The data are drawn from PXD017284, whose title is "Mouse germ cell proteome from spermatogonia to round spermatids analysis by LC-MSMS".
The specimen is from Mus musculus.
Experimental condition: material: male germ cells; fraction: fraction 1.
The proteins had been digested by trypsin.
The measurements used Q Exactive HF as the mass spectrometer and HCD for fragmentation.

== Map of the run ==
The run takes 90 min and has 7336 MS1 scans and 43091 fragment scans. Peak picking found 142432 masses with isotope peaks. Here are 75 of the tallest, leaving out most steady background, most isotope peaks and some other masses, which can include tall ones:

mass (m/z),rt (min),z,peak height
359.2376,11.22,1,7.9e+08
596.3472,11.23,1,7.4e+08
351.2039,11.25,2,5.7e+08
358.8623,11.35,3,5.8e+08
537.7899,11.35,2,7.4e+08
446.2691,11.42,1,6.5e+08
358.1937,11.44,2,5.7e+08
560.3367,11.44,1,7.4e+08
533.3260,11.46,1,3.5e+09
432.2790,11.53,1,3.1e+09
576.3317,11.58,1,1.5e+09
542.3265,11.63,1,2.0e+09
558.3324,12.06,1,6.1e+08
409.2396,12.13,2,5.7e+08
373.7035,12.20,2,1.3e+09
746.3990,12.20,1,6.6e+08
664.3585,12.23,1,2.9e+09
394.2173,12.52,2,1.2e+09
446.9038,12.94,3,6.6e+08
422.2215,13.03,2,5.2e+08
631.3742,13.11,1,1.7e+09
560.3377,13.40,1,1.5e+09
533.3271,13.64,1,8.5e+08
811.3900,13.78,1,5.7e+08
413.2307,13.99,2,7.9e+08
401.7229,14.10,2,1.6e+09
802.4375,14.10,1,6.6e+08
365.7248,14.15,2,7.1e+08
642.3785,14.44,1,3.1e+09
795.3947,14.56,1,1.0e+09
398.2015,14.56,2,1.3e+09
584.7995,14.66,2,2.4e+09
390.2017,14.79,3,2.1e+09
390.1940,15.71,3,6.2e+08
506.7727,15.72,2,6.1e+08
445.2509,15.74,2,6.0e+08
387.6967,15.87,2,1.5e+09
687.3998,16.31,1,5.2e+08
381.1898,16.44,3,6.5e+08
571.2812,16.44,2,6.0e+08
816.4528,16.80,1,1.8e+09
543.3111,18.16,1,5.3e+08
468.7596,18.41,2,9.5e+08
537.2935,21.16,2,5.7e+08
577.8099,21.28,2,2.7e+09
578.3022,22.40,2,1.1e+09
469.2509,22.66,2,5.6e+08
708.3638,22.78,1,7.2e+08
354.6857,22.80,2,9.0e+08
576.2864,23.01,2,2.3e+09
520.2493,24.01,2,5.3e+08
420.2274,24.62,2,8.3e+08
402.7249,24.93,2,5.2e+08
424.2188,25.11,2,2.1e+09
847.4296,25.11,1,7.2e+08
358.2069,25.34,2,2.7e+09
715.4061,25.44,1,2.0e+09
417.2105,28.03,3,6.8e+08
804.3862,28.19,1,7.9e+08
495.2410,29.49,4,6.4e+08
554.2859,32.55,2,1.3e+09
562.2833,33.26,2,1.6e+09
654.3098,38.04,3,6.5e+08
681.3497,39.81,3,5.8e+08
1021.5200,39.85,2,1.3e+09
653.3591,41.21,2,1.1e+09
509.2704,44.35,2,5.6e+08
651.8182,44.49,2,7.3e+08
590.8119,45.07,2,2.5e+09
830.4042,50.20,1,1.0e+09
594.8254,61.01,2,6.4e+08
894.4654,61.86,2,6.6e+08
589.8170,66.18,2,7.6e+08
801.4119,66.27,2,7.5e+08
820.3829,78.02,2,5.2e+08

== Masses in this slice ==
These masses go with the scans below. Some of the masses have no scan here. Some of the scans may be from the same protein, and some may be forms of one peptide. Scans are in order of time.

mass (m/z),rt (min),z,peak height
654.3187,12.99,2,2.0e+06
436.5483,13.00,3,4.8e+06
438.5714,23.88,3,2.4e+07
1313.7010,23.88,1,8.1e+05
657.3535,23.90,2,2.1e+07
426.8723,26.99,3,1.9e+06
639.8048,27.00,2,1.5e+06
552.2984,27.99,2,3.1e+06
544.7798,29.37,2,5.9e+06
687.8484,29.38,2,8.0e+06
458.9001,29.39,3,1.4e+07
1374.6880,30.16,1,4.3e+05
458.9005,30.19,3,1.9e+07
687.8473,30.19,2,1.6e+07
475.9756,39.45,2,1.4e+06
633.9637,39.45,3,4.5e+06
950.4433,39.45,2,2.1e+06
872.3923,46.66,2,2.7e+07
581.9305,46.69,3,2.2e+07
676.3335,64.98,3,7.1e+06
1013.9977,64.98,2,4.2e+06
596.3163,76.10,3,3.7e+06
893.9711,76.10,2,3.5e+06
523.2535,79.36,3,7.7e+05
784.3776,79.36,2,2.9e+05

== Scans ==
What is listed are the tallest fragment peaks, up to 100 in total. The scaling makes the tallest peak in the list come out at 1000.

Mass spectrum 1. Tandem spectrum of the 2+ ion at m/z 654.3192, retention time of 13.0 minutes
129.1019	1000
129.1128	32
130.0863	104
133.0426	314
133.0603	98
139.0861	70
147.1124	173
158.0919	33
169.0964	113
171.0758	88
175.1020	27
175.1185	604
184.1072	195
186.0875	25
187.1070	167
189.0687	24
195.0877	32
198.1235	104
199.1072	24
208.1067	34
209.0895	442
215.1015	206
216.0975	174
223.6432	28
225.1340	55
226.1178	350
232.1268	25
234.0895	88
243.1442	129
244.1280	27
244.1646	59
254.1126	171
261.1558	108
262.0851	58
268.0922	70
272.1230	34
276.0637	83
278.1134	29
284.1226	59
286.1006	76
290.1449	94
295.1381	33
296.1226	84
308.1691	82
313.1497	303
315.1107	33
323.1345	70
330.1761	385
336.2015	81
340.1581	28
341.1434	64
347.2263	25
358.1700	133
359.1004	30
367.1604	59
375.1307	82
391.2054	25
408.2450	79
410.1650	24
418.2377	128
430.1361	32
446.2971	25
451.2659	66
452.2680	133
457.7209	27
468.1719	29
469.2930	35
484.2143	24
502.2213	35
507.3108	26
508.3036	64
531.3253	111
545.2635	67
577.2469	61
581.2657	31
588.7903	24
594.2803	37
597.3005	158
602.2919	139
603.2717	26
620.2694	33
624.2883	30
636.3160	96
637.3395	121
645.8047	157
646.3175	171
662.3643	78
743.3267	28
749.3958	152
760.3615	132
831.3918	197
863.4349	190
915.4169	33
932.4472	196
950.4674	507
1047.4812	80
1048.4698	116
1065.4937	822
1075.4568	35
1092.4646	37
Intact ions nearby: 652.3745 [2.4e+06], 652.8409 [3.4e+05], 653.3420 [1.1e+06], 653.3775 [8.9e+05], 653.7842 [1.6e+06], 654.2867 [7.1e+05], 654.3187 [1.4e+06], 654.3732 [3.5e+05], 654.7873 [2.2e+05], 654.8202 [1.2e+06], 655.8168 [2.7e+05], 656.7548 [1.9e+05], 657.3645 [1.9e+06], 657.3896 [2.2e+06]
Identified fragments:
175.1185,y1
290.1449,y2
418.2377,y3
531.3253,y4
662.3643,y5
749.3958,y6
863.4349,y7
950.4674,y8
1065.4937,y9
597.3005,y10(2+)
243.1442,b2
358.1700,b3
158.0919,y1-NH3
932.4472,y8-H2O
1047.4812,y9-H2O
1048.4698,y9-NH3
588.7903,y10-NH3(2+)
225.1340,b2-H2O
226.1178,b2-NH3
340.1581,b3-H2O
341.1434,b3-NH3
330.1761,a3
645.8047,precursor-NH3(2+)
129.1128,imm R
Top candidate: NKDSNSMIKDR
ID confidence: 0.99
From: Lymphocyte-specific helicase (Hells, Q60848)

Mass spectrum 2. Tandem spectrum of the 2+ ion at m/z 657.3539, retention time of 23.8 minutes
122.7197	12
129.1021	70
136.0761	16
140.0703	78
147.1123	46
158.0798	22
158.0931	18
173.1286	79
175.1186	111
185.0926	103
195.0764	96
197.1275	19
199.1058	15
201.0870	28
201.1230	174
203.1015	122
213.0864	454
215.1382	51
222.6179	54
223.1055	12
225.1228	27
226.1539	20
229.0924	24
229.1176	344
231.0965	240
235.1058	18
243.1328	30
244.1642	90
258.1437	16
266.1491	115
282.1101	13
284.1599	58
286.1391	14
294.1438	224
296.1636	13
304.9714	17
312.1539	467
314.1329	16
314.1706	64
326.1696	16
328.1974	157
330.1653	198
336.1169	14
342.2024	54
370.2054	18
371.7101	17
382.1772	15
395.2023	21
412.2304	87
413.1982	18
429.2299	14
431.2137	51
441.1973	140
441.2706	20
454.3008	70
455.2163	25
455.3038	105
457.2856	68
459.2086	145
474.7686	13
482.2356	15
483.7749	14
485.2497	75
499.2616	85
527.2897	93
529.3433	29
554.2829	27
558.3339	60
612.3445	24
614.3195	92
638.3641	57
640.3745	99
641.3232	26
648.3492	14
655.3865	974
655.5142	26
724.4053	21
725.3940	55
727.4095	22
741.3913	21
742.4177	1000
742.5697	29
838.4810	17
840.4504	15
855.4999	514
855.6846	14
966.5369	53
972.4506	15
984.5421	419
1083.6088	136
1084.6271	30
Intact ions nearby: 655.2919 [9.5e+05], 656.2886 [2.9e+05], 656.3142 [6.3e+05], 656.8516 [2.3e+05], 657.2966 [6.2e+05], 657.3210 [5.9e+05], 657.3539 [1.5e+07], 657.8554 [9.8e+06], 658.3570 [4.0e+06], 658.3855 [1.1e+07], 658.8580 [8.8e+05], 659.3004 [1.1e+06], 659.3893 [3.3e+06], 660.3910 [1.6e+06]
Identified fragments:
147.1123,y1
244.1642,y2
457.2856,y4
558.3339,y5
655.3865,y6
328.1974,y6(2+)
742.4177,y7
371.7101,y7(2+)
855.4999,y8
984.5421,y9
1083.6088,y10
231.0965,b2
330.1653,b3
459.2086,b4
129.1021,y1-H2O
226.1539,y2-H2O
638.3641,y6-NH3
724.4053,y7-H2O
725.3940,y7-NH3
838.4810,y8-NH3
966.5369,y9-H2O
483.7749,y9-H2O(2+)
213.0864,b2-H2O
312.1539,b3-H2O
441.1973,b4-H2O
554.2829,b5-H2O
203.1015,a2
431.2137,a4
648.3492,precursor-H2O(2+)
173.1286,int(TV-CO)
185.0926,int(SP)
199.1058,int(PT)
201.1230,int(TV)
215.1382,int(EL-CO)
225.1228,int(EL-H2O)
229.1176,int(VE)
243.1328,int(EL)
286.1391,int(SPT)
342.2024,int(VEL)
412.2304,int(PTGR)
429.2299,int(VELS)
Top candidate: ETVELSPTGRPK
ID confidence: 0.99
From: Lymphocyte-specific helicase (Hells, Q60848)

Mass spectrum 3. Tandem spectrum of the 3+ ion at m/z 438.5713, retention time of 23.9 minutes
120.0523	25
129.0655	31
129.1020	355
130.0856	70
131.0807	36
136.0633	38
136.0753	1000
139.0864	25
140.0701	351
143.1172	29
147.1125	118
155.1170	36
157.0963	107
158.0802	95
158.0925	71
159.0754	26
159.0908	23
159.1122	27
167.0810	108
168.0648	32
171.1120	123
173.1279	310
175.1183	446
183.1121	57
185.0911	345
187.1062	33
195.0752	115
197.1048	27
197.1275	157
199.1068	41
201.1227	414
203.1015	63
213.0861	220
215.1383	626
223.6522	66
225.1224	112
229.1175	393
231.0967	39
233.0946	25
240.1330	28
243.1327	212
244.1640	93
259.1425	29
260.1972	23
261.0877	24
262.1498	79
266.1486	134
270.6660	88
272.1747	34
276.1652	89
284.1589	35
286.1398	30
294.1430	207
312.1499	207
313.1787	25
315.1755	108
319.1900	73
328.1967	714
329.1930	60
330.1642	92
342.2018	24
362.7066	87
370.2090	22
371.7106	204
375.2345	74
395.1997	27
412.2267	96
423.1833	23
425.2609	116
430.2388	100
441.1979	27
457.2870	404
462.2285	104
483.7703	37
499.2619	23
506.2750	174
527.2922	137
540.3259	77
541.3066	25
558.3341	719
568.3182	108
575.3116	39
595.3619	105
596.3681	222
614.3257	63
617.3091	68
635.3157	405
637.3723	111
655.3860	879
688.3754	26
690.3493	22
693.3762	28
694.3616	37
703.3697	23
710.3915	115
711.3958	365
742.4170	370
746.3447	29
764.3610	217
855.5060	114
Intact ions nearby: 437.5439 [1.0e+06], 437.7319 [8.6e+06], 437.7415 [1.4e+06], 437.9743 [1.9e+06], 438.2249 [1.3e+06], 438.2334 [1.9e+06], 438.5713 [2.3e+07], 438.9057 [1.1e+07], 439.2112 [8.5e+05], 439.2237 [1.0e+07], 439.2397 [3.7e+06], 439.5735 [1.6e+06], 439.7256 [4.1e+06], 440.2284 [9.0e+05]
Same neutral mass as scan 2, in a different charge state and at about the same time. Recurring here: that scan's y2, y4, y5, y6, y6(2+), y7, y7(2+) and y8.
Identified fragments:
147.1125,y1
244.1640,y2
457.2870,y4
558.3341,y5
655.3860,y6
328.1967,y6(2+)
742.4170,y7
371.7106,y7(2+)
855.5060,y8
231.0967,b2
330.1642,b3
129.1020,y1-H2O
130.0856,y1-NH3
540.3259,y5-H2O
541.3066,y5-NH3
270.6660,y5-H2O(2+)
637.3723,y6-H2O
319.1900,y6-H2O(2+)
362.7066,y7-H2O(2+)
483.7703,y9-H2O(2+)
213.0861,b2-H2O
441.1979,b4-H2O
203.1015,a2
286.1398,int(SPT)
315.1755,int(TGR)
342.2018,int(VEL)
412.2267,int(PTGR)
Top candidate: ETVELSPTGRPK
ID confidence: 0.99
From: Lymphocyte-specific helicase (Hells, Q60848)
Likely co-fragmented peptide: LEEMVTR, 2+, precursor 439.22. Ions: y1 175.1183, b2 243.1327, y2 276.1652, y3 375.2345, y4 506.2750, y5 635.3157, y6 764.3610

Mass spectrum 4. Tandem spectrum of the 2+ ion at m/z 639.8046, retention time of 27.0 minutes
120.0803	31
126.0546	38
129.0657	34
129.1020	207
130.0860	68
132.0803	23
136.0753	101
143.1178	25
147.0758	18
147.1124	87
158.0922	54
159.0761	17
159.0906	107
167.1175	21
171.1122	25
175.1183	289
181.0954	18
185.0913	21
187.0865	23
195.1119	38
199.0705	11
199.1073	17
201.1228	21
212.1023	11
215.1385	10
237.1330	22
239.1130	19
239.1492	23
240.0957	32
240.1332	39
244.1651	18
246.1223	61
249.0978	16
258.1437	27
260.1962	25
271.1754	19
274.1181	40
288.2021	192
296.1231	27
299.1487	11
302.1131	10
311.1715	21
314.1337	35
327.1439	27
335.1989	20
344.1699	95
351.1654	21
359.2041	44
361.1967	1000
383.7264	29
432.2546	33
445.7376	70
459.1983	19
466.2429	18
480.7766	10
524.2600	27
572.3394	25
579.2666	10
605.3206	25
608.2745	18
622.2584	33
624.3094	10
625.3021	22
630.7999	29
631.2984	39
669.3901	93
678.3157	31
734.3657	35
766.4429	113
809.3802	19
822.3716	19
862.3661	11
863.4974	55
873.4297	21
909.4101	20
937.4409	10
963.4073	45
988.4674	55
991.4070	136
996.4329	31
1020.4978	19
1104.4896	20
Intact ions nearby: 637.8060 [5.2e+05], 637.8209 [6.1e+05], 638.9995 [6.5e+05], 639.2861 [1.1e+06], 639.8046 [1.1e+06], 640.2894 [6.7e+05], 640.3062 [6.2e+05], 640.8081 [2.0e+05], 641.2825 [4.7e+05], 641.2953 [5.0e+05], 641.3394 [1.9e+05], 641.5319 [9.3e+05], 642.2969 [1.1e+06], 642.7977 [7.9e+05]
Identified fragments:
175.1183,y1
288.2021,y2
605.3206,y5
734.3657,y6
445.7376,y7(2+)
274.1181,b2
862.3661,b7
991.4070,b8
1104.4896,b9
158.0922,y1-NH3
271.1754,y2-NH3
988.4674,y8-NH3
246.1223,a2
963.4073,a8
630.7999,precursor-H2O(2+)
631.2984,precursor-NH3(2+)
159.0906,imm W
Top candidate: SWDRESTEIR
ID confidence: 0.99
From: Lymphocyte-specific helicase (Hells, Q60848)
Likely co-fragmented peptide: QKEQQPTDPPPPPTNLK, 3+, precursor 639.00. Ions: y1 147.1124, y2 260.1962, y5 572.3394, y6 669.3901, y7 766.4429, y8 863.4974

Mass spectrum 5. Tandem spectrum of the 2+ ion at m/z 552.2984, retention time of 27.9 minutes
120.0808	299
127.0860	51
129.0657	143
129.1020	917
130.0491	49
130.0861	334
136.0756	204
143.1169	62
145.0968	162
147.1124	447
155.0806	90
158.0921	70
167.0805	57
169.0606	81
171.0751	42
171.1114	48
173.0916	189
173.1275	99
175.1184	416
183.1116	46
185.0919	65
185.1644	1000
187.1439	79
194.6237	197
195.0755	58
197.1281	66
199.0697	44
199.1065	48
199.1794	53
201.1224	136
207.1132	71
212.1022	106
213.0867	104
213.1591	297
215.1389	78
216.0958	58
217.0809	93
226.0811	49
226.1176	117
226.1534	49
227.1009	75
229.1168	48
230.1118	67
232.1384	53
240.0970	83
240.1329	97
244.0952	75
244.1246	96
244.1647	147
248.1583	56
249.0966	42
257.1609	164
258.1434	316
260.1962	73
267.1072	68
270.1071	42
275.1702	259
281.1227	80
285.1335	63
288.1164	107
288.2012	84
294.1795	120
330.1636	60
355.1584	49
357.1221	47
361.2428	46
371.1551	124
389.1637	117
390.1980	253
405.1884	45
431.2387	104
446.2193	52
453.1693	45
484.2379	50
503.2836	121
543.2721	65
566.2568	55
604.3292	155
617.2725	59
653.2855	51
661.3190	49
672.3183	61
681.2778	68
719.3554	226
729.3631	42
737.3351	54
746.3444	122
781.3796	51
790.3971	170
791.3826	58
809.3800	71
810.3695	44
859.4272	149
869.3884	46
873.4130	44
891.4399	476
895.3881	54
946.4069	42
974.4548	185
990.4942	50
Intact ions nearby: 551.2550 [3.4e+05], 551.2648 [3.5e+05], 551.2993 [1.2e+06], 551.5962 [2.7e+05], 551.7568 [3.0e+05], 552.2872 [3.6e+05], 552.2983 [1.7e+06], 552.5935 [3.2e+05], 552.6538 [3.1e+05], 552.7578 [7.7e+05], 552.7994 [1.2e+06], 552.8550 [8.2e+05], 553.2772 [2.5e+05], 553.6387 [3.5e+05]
Identified fragments:
147.1124,y1
275.1702,y2
390.1980,y3
503.2836,y4
604.3292,y5
719.3554,y6
790.3971,y7
891.4399,y8
446.2193,y8(2+)
213.1591,b2
129.1020,y1-H2O
130.0861,y1-NH3
257.1609,y2-H2O
258.1434,y2-NH3
185.1644,a2
270.1071,int(TAN[Deamidated]-H2O)
288.1164,int(TAN[Deamidated])
330.1636,int(N[Deamidated]TI)
389.1637,int(TAN[Deamidated]T)
Top candidate: LVTAN[Deamidated]TIDQK
ID confidence: 0.99
From: Lymphocyte-specific helicase (Hells, Q60848)

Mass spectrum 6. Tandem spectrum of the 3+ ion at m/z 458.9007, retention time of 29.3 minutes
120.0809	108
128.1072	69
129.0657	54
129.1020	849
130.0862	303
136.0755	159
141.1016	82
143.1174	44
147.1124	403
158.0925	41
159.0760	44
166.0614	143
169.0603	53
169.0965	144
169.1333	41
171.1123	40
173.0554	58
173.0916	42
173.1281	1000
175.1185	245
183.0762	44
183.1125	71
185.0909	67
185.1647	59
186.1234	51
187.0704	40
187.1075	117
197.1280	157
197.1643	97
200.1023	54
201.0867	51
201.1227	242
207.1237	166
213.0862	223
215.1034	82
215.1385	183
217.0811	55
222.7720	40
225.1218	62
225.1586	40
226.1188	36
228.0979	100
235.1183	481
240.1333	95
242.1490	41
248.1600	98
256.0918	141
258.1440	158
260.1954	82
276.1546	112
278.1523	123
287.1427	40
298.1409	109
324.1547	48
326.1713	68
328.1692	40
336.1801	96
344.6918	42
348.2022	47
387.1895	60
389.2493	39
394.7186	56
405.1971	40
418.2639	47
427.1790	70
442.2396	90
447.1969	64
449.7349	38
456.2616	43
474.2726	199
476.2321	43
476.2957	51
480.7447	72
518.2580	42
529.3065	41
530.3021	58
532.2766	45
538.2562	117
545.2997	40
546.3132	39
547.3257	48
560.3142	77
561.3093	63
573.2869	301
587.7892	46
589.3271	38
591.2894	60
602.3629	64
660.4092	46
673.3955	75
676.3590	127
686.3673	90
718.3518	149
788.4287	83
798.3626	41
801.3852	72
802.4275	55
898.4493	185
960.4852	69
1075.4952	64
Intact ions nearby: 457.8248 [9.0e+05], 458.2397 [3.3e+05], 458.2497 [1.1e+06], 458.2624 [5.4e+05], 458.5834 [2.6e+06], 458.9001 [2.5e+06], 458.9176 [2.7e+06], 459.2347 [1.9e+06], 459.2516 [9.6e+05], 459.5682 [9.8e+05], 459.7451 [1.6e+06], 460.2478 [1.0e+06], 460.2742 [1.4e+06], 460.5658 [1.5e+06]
Identified fragments:
147.1124,y1
278.1523,y2
474.2726,y4
602.3629,y5
788.4287,y7
394.7186,y7(2+)
960.4852,y9
480.7447,y9(2+)
1075.4952,y10
538.2562,y10(2+)
587.7892,y11(2+)
201.1227,b2
129.1020,y1-H2O
130.0862,y1-NH3
456.2616,y4-H2O
183.1125,b2-H2O
173.1281,a2
328.1692,int(PVM)
Top candidate: SLVDGN[Deamidated]GEKPVMK
ID confidence: 0.98
From: Lymphocyte-specific helicase (Hells, Q60848)

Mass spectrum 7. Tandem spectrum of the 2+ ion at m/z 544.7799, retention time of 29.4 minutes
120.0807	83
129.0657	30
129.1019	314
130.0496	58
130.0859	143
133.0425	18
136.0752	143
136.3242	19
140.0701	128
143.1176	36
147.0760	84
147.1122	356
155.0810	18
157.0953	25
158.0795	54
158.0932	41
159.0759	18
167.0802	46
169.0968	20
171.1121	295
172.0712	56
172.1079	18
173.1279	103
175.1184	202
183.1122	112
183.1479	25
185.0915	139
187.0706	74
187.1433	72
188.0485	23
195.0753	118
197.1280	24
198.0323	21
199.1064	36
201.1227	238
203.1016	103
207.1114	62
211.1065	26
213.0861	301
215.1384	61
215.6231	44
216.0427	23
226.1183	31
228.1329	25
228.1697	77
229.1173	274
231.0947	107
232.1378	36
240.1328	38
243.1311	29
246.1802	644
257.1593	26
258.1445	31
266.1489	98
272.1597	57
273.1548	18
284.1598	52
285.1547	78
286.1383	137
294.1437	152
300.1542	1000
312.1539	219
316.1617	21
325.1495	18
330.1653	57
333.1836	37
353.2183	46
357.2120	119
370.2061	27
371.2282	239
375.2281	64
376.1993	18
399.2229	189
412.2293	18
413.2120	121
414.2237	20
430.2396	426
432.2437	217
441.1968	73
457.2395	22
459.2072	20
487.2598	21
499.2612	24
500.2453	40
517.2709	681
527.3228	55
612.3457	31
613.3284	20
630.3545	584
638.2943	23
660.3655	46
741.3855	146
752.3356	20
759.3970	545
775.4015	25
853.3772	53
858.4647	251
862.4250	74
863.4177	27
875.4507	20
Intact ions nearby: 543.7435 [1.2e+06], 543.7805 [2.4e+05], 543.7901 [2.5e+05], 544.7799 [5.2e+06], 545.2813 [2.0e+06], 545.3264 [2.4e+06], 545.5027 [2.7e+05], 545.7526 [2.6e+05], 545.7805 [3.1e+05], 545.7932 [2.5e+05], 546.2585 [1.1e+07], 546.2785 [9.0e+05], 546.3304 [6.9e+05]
Against scan 3, the neutral mass is about 225.15 Da lighter. Shared peaks include that scan's b2 and b3. Moved by the same mass: scan 3's y4 to 232.1378 (y2 here), y5 to 333.1836 (y3 here), y6 to 430.2396 (y4 here), y7 to 517.2709 (y5 here), y8 to 630.3545 (y6 here).
Identified fragments:
175.1184,y1
232.1378,y2
333.1836,y3
430.2396,y4
517.2709,y5
630.3545,y6
759.3970,y7
858.4647,y8
231.0947,b2
330.1653,b3
459.2072,b4
158.0932,y1-NH3
316.1617,y3-NH3
412.2293,y4-H2O
413.2120,y4-NH3
499.2612,y5-H2O
500.2453,y5-NH3
612.3457,y6-H2O
613.3284,y6-NH3
741.3855,y7-H2O
213.0861,b2-H2O
312.1539,b3-H2O
441.1968,b4-H2O
203.1016,a2
286.1383,int(SPT)
399.2229,int(LSPT)
Top candidate: ETVELSPTGR
ID confidence: 0.99
From: Lymphocyte-specific helicase (Hells, Q60848)

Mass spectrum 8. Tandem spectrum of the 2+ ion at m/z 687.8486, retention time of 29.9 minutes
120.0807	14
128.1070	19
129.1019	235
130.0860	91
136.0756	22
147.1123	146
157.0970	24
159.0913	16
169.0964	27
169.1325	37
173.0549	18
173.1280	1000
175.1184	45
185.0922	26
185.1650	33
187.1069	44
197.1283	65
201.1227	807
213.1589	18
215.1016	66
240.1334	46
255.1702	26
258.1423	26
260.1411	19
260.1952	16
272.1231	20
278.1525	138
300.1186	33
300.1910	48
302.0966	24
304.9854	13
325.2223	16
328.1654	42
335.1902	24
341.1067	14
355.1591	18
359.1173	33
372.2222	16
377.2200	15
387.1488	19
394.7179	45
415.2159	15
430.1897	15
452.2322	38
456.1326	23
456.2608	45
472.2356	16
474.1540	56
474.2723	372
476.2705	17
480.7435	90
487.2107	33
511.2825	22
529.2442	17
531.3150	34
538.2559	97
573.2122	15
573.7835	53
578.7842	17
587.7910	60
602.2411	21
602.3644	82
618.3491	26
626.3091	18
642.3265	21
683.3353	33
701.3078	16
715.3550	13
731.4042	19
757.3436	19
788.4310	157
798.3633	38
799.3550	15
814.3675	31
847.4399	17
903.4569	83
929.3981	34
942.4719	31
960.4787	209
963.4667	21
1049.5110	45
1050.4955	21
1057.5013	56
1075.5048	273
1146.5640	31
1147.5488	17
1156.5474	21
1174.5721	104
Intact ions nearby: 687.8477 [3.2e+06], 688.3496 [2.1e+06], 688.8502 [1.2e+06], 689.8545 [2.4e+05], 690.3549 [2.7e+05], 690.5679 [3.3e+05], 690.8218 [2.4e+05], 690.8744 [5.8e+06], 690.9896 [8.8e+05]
The same neutral mass as scan 6, at another charge. Recurring here: that scan's y5, y7, y7(2+), y9, y9(2+), y10, y10(2+) and y11(2+).
Identified fragments:
147.1123,y1
278.1525,y2
377.2200,y3
474.2723,y4
602.3644,y5
731.4042,y6
788.4310,y7
394.7179,y7(2+)
903.4569,y8
452.2322,y8(2+)
960.4787,y9
480.7435,y9(2+)
1075.5048,y10
538.2559,y10(2+)
1174.5721,y11
587.7910,y11(2+)
201.1227,b2
300.1910,b3
415.2159,b4
472.2356,b5
129.1019,y1-H2O
130.0860,y1-NH3
260.1411,y2-H2O
456.2608,y4-H2O
942.4719,y9-H2O
1057.5013,y10-H2O
578.7842,y11-H2O(2+)
173.1280,a2
169.1325,int(PV-CO)
173.0549,int(DG)
185.1650,int(LV-CO)
187.1069,int(VD-CO)
197.1283,int(PV)
213.1589,int(LV)
215.1016,int(VD)
240.1334,int(EK-H2O)
258.1423,int(EK)
272.1231,int(VDG)
302.0966,int(N[Deamidated]GE)
325.2223,int(KPV)
328.1654,int(PVM)
359.1173,int(GN[Deamidated]GE)
387.1488,int(VDGN[Deamidated])
430.1897,int(N[Deamidated]GEK)
Top candidate: SLVDGN[Deamidated]GEKPVMK
ID confidence: 0.99
From: Lymphocyte-specific helicase (Hells, Q60848)

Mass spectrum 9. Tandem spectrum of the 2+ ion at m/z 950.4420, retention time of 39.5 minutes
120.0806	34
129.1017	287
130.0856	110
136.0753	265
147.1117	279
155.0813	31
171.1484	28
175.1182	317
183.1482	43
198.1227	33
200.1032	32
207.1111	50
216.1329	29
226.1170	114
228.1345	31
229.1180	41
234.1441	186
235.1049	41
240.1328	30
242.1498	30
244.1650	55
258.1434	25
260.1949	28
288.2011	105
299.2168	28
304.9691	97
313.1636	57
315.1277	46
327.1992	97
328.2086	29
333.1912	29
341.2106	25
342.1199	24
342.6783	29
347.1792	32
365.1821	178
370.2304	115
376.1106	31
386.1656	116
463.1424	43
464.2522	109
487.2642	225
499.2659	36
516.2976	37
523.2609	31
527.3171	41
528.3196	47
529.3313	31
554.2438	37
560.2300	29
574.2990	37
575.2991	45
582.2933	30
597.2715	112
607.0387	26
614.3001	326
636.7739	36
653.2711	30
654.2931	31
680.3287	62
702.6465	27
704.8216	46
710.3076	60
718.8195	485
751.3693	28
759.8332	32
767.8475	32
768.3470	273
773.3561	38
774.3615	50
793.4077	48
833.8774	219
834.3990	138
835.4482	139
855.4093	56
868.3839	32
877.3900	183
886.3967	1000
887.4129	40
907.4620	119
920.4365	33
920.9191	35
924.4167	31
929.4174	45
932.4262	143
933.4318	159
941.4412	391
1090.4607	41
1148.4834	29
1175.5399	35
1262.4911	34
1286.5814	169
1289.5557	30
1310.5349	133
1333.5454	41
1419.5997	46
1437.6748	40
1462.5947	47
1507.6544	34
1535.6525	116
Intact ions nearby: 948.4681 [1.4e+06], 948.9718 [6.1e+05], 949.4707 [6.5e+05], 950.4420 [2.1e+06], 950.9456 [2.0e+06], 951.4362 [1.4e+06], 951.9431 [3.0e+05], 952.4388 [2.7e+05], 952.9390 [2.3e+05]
Identified fragments:
147.1117,y1
234.1441,y2
365.1821,y3
464.2522,y4
680.3287,y6
793.4077,y7
907.4620,y8
1286.5814,y11
370.2304,b3
499.2659,b4
614.3001,b5
554.2438,b9(2+)
654.2931,b11(2+)
718.8195,b12(2+)
768.3470,b13(2+)
833.8774,b14(2+)
877.3900,b15(2+)
129.1017,y1-H2O
130.0856,y1-NH3
216.1329,y2-H2O
347.1792,y3-H2O
597.2715,b5-NH3
1090.4607,b9-NH3
1419.5997,b12-NH3
710.3076,b12-NH3(2+)
759.8332,b13-NH3(2+)
868.3839,b15-H2O(2+)
941.4412,precursor-H2O(2+)
228.1345,int(NI)
229.1180,int(EV)
136.0753,imm Y
Top candidate: RGREDESYNISEVMSK
ID confidence: 0.99
From: Lymphocyte-specific helicase (Hells, Q60848)

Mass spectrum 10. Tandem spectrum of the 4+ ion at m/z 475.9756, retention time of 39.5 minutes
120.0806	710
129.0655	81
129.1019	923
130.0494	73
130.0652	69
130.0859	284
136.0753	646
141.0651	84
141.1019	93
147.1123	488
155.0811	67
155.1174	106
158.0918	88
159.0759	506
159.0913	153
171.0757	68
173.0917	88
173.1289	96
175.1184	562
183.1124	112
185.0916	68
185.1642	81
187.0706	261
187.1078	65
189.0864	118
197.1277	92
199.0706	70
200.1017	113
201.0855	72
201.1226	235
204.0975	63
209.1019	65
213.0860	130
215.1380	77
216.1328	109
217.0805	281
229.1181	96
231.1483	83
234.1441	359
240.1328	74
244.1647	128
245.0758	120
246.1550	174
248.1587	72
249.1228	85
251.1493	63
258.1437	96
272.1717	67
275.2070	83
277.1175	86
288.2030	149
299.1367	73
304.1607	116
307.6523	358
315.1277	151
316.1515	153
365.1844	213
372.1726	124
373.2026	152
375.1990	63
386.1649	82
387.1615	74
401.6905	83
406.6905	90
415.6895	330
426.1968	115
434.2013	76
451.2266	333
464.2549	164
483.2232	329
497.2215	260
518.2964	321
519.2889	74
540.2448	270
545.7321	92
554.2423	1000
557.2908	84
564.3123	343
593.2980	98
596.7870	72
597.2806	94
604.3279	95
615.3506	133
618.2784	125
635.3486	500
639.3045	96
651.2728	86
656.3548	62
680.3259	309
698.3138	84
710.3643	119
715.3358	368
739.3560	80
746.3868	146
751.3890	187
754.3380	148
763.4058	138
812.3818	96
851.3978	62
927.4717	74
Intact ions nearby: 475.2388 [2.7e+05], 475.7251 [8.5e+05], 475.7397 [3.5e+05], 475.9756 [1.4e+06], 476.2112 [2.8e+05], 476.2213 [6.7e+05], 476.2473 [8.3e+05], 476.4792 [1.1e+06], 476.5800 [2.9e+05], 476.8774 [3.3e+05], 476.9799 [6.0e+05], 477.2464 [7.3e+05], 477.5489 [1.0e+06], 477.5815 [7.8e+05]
Identified fragments:
147.1123,y1
234.1441,y2
365.1844,y3
464.2549,y4
593.2980,y5
680.3259,y6
307.6523,b5(2+)
372.1726,b6(2+)
415.6895,b7(2+)
497.2215,b8(2+)
554.2423,b9(2+)
129.1019,y1-H2O
130.0859,y1-NH3
216.1328,y2-H2O
299.1367,b5-NH3(2+)
545.7321,b9-NH3(2+)
316.1515,int(SEV)
136.0753,imm Y
Top candidate: RGREDESYNISEVMSK picked at isotope +1
ID confidence: 0.99
From: Lymphocyte-specific helicase (Hells, Q60848)

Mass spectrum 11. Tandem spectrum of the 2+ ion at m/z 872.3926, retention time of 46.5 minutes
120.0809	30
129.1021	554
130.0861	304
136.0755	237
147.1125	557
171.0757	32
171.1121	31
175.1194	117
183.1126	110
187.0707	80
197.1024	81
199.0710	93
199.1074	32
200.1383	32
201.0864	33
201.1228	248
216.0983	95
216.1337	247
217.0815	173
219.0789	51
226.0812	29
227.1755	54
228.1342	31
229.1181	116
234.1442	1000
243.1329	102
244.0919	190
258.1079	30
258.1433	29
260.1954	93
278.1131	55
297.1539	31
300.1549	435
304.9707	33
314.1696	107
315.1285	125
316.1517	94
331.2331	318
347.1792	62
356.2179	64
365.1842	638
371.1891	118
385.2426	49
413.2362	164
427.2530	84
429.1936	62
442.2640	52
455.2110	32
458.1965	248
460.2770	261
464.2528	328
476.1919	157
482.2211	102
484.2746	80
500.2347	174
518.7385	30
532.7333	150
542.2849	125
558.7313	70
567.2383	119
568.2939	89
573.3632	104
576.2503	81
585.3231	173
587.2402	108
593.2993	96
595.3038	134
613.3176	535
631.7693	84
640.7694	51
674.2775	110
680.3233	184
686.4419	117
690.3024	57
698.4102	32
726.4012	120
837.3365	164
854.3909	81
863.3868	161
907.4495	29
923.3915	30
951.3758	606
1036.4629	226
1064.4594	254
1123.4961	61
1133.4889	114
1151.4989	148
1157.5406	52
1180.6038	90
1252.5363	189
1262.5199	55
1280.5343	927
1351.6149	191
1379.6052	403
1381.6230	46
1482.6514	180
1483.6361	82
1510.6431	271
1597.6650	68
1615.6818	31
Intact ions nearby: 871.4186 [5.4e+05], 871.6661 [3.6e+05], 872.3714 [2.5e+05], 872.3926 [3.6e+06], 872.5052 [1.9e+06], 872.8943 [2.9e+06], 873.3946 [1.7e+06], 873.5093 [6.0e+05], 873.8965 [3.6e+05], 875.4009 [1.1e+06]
Compared with scan 9, this peptide measures about 156.10 Da lighter. Recurring here: scan 9's y1, y2, y3, y4, y6 and y8. Moved by the same mass, divided by the ion's charge: scan 9's b5 to 458.1965 (b4 here), b9(2+) to 476.1919 (b8(2+) here), b11(2+) to 576.2503 (b10(2+) here), b12(2+) to 640.7694 (b11(2+) here), b13(2+) to 690.3024 (b12(2+) here).
Identified fragments:
147.1125,y1
234.1442,y2
365.1842,y3
464.2528,y4
593.2993,y5
680.3233,y6
907.4495,y8
1157.5406,y10
458.1965,b4
587.2402,b5
674.2775,b6
837.3365,b7
951.3758,b8
476.1919,b8(2+)
1064.4594,b9
532.7333,b9(2+)
1151.4989,b10
576.2503,b10(2+)
1280.5343,b11
640.7694,b11(2+)
1379.6052,b12
690.3024,b12(2+)
1510.6431,b13
1597.6650,b14
129.1021,y1-H2O
130.0861,y1-NH3
216.1337,y2-H2O
197.1024,b2-NH3
1133.4889,b10-H2O
567.2383,b10-H2O(2+)
1262.5199,b11-H2O
631.7693,b11-H2O(2+)
1036.4629,a9
1123.4961,a10
1252.5363,a11
1351.6149,a12
1482.6514,a13
863.3868,precursor-H2O(2+)
183.1126,int(IS-H2O)
199.0710,int(ES-H2O)
200.1383,int(NI-CO)
201.1228,int(IS)
217.0815,int(ES)
219.0789,int(MS)
228.1342,int(NI)
229.1181,int(EV)
278.1131,int(YN)
316.1517,int(SEV)
136.0755,imm Y
Top candidate: GREDESYNISEVMSK
ID confidence: 0.99
From: Lymphocyte-specific helicase (Hells, Q60848)

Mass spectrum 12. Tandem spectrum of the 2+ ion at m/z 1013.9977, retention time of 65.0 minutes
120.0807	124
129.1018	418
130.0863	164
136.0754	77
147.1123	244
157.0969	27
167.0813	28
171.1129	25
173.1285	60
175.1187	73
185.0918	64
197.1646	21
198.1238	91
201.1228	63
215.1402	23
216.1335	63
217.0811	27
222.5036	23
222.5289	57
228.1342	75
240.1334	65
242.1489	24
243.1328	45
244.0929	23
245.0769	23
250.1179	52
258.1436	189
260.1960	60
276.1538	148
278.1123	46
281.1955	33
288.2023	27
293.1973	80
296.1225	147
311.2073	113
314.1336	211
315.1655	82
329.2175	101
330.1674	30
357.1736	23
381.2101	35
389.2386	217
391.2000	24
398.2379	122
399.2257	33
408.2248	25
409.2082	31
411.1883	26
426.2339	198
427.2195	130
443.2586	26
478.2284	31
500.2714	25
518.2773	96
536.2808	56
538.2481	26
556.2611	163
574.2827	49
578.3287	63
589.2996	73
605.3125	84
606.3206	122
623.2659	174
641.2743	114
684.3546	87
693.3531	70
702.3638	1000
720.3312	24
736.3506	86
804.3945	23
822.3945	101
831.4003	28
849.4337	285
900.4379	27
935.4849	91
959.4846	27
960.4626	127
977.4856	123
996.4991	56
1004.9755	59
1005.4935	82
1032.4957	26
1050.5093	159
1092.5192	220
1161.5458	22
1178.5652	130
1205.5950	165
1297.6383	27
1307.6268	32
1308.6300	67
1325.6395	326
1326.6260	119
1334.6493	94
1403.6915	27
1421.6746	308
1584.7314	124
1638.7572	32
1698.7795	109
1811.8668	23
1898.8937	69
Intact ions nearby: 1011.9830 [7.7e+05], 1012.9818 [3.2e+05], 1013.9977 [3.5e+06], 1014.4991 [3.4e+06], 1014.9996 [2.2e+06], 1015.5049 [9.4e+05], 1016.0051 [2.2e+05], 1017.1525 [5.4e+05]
Identified fragments:
147.1123,y1
276.1538,y2
389.2386,y3
518.2773,y4
605.3125,y5
702.3638,y6
849.4337,y7
977.4856,y8
1092.5192,y9
1205.5950,y10
1334.6493,y11
1421.6746,y12
1584.7314,y13
1698.7795,y14
1811.8668,y15
1898.8937,y16
216.1335,b2
329.2175,b3
443.2586,b4
606.3206,b5
693.3531,b6
822.3945,b7
935.4849,b8
1050.5093,b9
1178.5652,b10
1325.6395,b11
1638.7572,b14
129.1018,y1-H2O
130.0863,y1-NH3
258.1436,y2-H2O
500.2714,y4-H2O
684.3546,y6-H2O
959.4846,y8-H2O
960.4626,y8-NH3
538.2481,y9-NH3(2+)
198.1238,b2-H2O
311.2073,b3-H2O
426.2339,b4-NH3
589.2996,b5-NH3
804.3945,b7-H2O
1032.4957,b9-H2O
1161.5458,b10-NH3
1307.6268,b11-H2O
578.3287,a5
1297.6383,a11
1005.4935,precursor-NH3(2+)
157.0969,int(PS-CO)
167.0813,int(PS-H2O)
173.1285,int(SI-CO)
185.0918,int(PS)
201.1228,int(SI)
215.1402,int(EL-CO)
217.0811,int(SE)
228.1342,int(IN)
243.1328,int(EL)
244.0929,int(DQ)
250.1179,int(NY-CO)
278.1123,int(NY)
296.1225,int(PSE-H2O)
314.1336,int(PSE)
315.1655,int(SIN)
330.1674,int(SEL)
357.1736,int(LDQ)
427.2195,int(PSEL)
478.2284,int(SINY)
556.2611,int(PSELE)
120.0807,imm F
136.0754,imm Y
Top candidate: KSINYSELDQFPSELEK
ID confidence: 0.99
From: Lymphocyte-specific helicase (Hells, Q60848)

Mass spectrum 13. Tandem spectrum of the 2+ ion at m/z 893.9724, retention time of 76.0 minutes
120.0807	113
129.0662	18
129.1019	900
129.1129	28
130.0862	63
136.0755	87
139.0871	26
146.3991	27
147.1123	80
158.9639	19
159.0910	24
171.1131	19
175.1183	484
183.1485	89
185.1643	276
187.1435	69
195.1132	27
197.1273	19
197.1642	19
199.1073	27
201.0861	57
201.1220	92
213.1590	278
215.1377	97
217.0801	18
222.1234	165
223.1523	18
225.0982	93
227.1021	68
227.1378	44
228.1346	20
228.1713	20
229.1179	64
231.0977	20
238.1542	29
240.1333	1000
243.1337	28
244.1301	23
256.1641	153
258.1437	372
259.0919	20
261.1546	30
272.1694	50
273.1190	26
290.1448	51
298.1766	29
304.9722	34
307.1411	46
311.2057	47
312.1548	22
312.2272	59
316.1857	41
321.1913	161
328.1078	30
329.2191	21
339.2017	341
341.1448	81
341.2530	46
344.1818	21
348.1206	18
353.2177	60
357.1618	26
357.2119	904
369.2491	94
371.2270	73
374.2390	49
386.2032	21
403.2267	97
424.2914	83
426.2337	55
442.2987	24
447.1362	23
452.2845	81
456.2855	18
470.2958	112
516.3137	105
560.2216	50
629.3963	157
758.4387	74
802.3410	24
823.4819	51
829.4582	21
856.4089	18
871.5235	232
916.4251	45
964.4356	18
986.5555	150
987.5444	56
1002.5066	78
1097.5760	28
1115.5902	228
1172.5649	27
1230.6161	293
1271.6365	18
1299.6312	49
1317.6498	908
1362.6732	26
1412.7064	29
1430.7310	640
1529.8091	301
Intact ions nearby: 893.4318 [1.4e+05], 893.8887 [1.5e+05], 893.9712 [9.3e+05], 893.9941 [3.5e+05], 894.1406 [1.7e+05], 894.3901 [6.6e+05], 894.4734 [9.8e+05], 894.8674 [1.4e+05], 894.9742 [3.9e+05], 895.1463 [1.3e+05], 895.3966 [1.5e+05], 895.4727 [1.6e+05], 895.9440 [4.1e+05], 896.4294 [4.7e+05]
Identified fragments:
175.1183,y1
290.1448,y2
403.2267,y3
516.3137,y4
629.3963,y5
758.4387,y6
871.5235,y7
986.5555,y8
1115.5902,y9
1230.6161,y10
1317.6498,y11
1430.7310,y12
1529.8091,y13
829.4582,y14(2+)
258.1437,b2
357.2119,b3
470.2958,b4
916.4251,b8
1271.6365,b11
273.1190,y2-NH3
386.2032,y3-NH3
1097.5760,y9-H2O
1299.6312,y11-H2O
240.1333,b2-H2O
339.2017,b3-H2O
452.2845,b4-H2O
329.2191,a3
442.2987,a4
185.1643,int(VI-CO)
201.1220,int(IS)
213.1590,int(VI)
215.1377,int(LE-CO)
228.1713,int(KV)
229.1179,int(DL)
243.1337,int(LE)
341.2530,int(KVI)
447.1362,int(SDED)
129.1129,imm R
Top candidate: EKVISDEDLELLLDR
ID confidence: 0.99
From: Lymphocyte-specific helicase (Hells, Q60848)

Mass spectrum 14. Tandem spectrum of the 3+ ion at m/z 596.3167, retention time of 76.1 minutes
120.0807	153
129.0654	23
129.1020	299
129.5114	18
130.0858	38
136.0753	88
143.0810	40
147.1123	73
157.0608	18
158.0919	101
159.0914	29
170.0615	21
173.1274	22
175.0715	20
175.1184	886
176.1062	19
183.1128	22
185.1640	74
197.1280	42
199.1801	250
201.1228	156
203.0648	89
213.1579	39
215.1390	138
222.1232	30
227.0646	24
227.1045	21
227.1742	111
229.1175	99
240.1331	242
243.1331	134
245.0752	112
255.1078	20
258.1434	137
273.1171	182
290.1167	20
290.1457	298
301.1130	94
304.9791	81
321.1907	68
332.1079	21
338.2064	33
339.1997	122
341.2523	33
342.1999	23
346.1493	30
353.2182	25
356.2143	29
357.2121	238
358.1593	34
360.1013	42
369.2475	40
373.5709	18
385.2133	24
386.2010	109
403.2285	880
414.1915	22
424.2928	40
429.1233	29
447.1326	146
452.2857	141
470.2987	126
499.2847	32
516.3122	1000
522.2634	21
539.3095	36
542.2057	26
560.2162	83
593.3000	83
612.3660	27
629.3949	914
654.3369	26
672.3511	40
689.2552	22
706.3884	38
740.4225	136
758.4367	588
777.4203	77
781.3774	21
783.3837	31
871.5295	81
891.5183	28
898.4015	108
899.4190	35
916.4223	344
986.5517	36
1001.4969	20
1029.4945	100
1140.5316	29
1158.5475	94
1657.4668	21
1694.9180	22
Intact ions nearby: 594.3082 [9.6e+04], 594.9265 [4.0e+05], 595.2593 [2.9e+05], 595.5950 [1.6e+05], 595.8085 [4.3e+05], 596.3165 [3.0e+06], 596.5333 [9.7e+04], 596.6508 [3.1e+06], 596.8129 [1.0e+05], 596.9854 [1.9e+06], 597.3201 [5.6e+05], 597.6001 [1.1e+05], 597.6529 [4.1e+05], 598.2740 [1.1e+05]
Same neutral mass as scan 13, in a different charge state and at about the same time. Recurring here: scan 13's y1, y2, y3, y4, y5, y6, y7 and y8.
Identified fragments:
175.1184,y1
290.1457,y2
403.2285,y3
516.3122,y4
629.3949,y5
758.4367,y6
871.5295,y7
986.5517,y8
258.1434,b2
357.2121,b3
470.2987,b4
672.3511,b6
916.4223,b8
1158.5475,b10
158.0919,y1-NH3
273.1171,y2-NH3
385.2133,y3-H2O
386.2010,y3-NH3
499.2847,y4-NH3
612.3660,y5-NH3
740.4225,y6-H2O
240.1331,b2-H2O
339.1997,b3-H2O
452.2857,b4-H2O
654.3369,b6-H2O
783.3837,b7-H2O
1140.5316,b10-H2O
173.1274,int(IS-CO)
175.0715,int(SD-CO)
183.1128,int(IS-H2O)
185.1640,int(VI-CO)
199.1801,int(LL-CO)
201.1228,int(IS)
203.0648,int(SD)
213.1579,int(VI)
215.1390,int(LE-CO)
227.0646,int(DE-H2O)
227.1742,int(LL)
229.1175,int(DL)
243.1331,int(LE)
245.0752,int(DE)
332.1079,int(SDE)
338.2064,int(LEL-H2O)
341.2523,int(KVI)
342.1999,int(LLD)
356.2143,int(LEL)
358.1593,int(EDL)
360.1013,int(DED)
447.1326,int(SDED)
Top candidate: EKVISDEDLELLLDR
ID confidence: 0.99
From: Lymphocyte-specific helicase (Hells, Q60848)

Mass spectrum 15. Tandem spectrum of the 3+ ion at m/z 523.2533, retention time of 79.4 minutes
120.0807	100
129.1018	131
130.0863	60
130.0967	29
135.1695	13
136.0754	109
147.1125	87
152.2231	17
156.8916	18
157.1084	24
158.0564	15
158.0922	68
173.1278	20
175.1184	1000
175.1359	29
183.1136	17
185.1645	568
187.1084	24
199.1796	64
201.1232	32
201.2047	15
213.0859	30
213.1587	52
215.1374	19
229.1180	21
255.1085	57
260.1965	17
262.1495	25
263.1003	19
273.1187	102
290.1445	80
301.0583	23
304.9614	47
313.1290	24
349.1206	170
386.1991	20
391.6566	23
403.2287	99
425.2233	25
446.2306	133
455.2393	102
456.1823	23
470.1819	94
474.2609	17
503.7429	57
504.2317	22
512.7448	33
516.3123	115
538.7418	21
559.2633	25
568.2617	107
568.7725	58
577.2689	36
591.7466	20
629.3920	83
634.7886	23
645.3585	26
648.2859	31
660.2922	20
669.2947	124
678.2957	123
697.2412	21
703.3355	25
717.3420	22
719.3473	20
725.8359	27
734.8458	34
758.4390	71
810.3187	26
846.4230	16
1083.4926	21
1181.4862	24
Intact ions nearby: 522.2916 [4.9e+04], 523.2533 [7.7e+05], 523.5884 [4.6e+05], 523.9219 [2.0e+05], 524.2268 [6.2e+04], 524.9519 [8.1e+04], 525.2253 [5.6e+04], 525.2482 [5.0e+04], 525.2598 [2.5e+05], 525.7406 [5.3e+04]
Compared with scan 14, the neutral mass is about 219.19 Da lighter. The peaks in common include that scan's y1, y2, y3, y4, y5 and y6. Moved by the same mass: scan 14's b8 to 697.2412 (b6 here).
Identified fragments:
175.1184,y1
290.1445,y2
403.2287,y3
516.3123,y4
629.3920,y5
758.4390,y6
512.7448,y8(2+)
577.2689,y9(2+)
634.7886,y10(2+)
678.2957,y11(2+)
734.8458,y12(2+)
213.1587,b2
697.2412,b6
810.3187,b7
157.1084,y1-H2O
158.0922,y1-NH3
273.1187,y2-NH3
386.1991,y3-NH3
503.7429,y8-H2O(2+)
504.2317,y8-NH3(2+)
568.2617,y9-H2O(2+)
669.2947,y11-H2O(2+)
725.8359,y12-H2O(2+)
185.1645,a2
173.1278,int(IS-CO)
183.1136,int(IS-H2O)
201.1232,int(IS)
229.1180,int(LD)
Top candidate: VISDEDLELLLDR plus a calcium ion in place of two protons (+37.947 Da), site not determined
ID confidence: 0.90
From: Lymphocyte-specific helicase (Hells, Q60848)

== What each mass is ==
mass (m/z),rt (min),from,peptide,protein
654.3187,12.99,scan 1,NKDSNSMIKDR,Hells
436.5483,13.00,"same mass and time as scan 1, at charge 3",NKDSNSMIKDR,Hells
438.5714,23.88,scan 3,ETVELSPTGRPK,Hells
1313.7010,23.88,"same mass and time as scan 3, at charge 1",ETVELSPTGRPK,Hells
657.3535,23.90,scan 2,ETVELSPTGRPK,Hells
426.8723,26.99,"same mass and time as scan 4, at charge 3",SWDRESTEIR,Hells
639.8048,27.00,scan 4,SWDRESTEIR,Hells
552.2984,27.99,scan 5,LVTAN[Deamidated]TIDQK,Hells
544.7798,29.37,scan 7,ETVELSPTGR,Hells
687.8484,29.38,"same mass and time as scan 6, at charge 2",SLVDGN[Deamidated]GEKPVMK,Hells
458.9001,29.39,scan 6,SLVDGN[Deamidated]GEKPVMK,Hells
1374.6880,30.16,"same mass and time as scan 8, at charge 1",SLVDGN[Deamidated]GEKPVMK,Hells
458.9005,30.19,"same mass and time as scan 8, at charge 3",SLVDGN[Deamidated]GEKPVMK,Hells
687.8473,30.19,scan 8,SLVDGN[Deamidated]GEKPVMK,Hells
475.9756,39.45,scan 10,RGREDESYNISEVMSK picked at isotope +1,Hells
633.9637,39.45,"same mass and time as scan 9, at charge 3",RGREDESYNISEVMSK,Hells
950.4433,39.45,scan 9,RGREDESYNISEVMSK,Hells
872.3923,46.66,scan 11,GREDESYNISEVMSK,Hells
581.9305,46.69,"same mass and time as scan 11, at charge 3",GREDESYNISEVMSK,Hells
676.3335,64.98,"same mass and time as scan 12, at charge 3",KSINYSELDQFPSELEK,Hells
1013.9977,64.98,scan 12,KSINYSELDQFPSELEK,Hells
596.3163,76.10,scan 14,EKVISDEDLELLLDR,Hells
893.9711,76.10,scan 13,EKVISDEDLELLLDR,Hells
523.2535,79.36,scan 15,VISDEDLELLLDR with a calcium ion in place of two protons (+37.947 Da) (unlocalised),Hells
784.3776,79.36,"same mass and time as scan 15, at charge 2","VISDEDLELLLDR, carrying a calcium ion in place of two protons (+37.947 Da) at an undetermined site",Hells

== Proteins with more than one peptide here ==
- Scans 1, 2, 3, 4, 5, 6, 7, 8, 9, 10, 11, 12, 13, 14 and 15: 11 peptides of Lymphocyte-specific helicase (Hells, Q60848). These scans cover residues 39-48, 98-110, 113-128, 159-169, 481-492, 497-513, 705-714 and 772-786 of its 821 residues.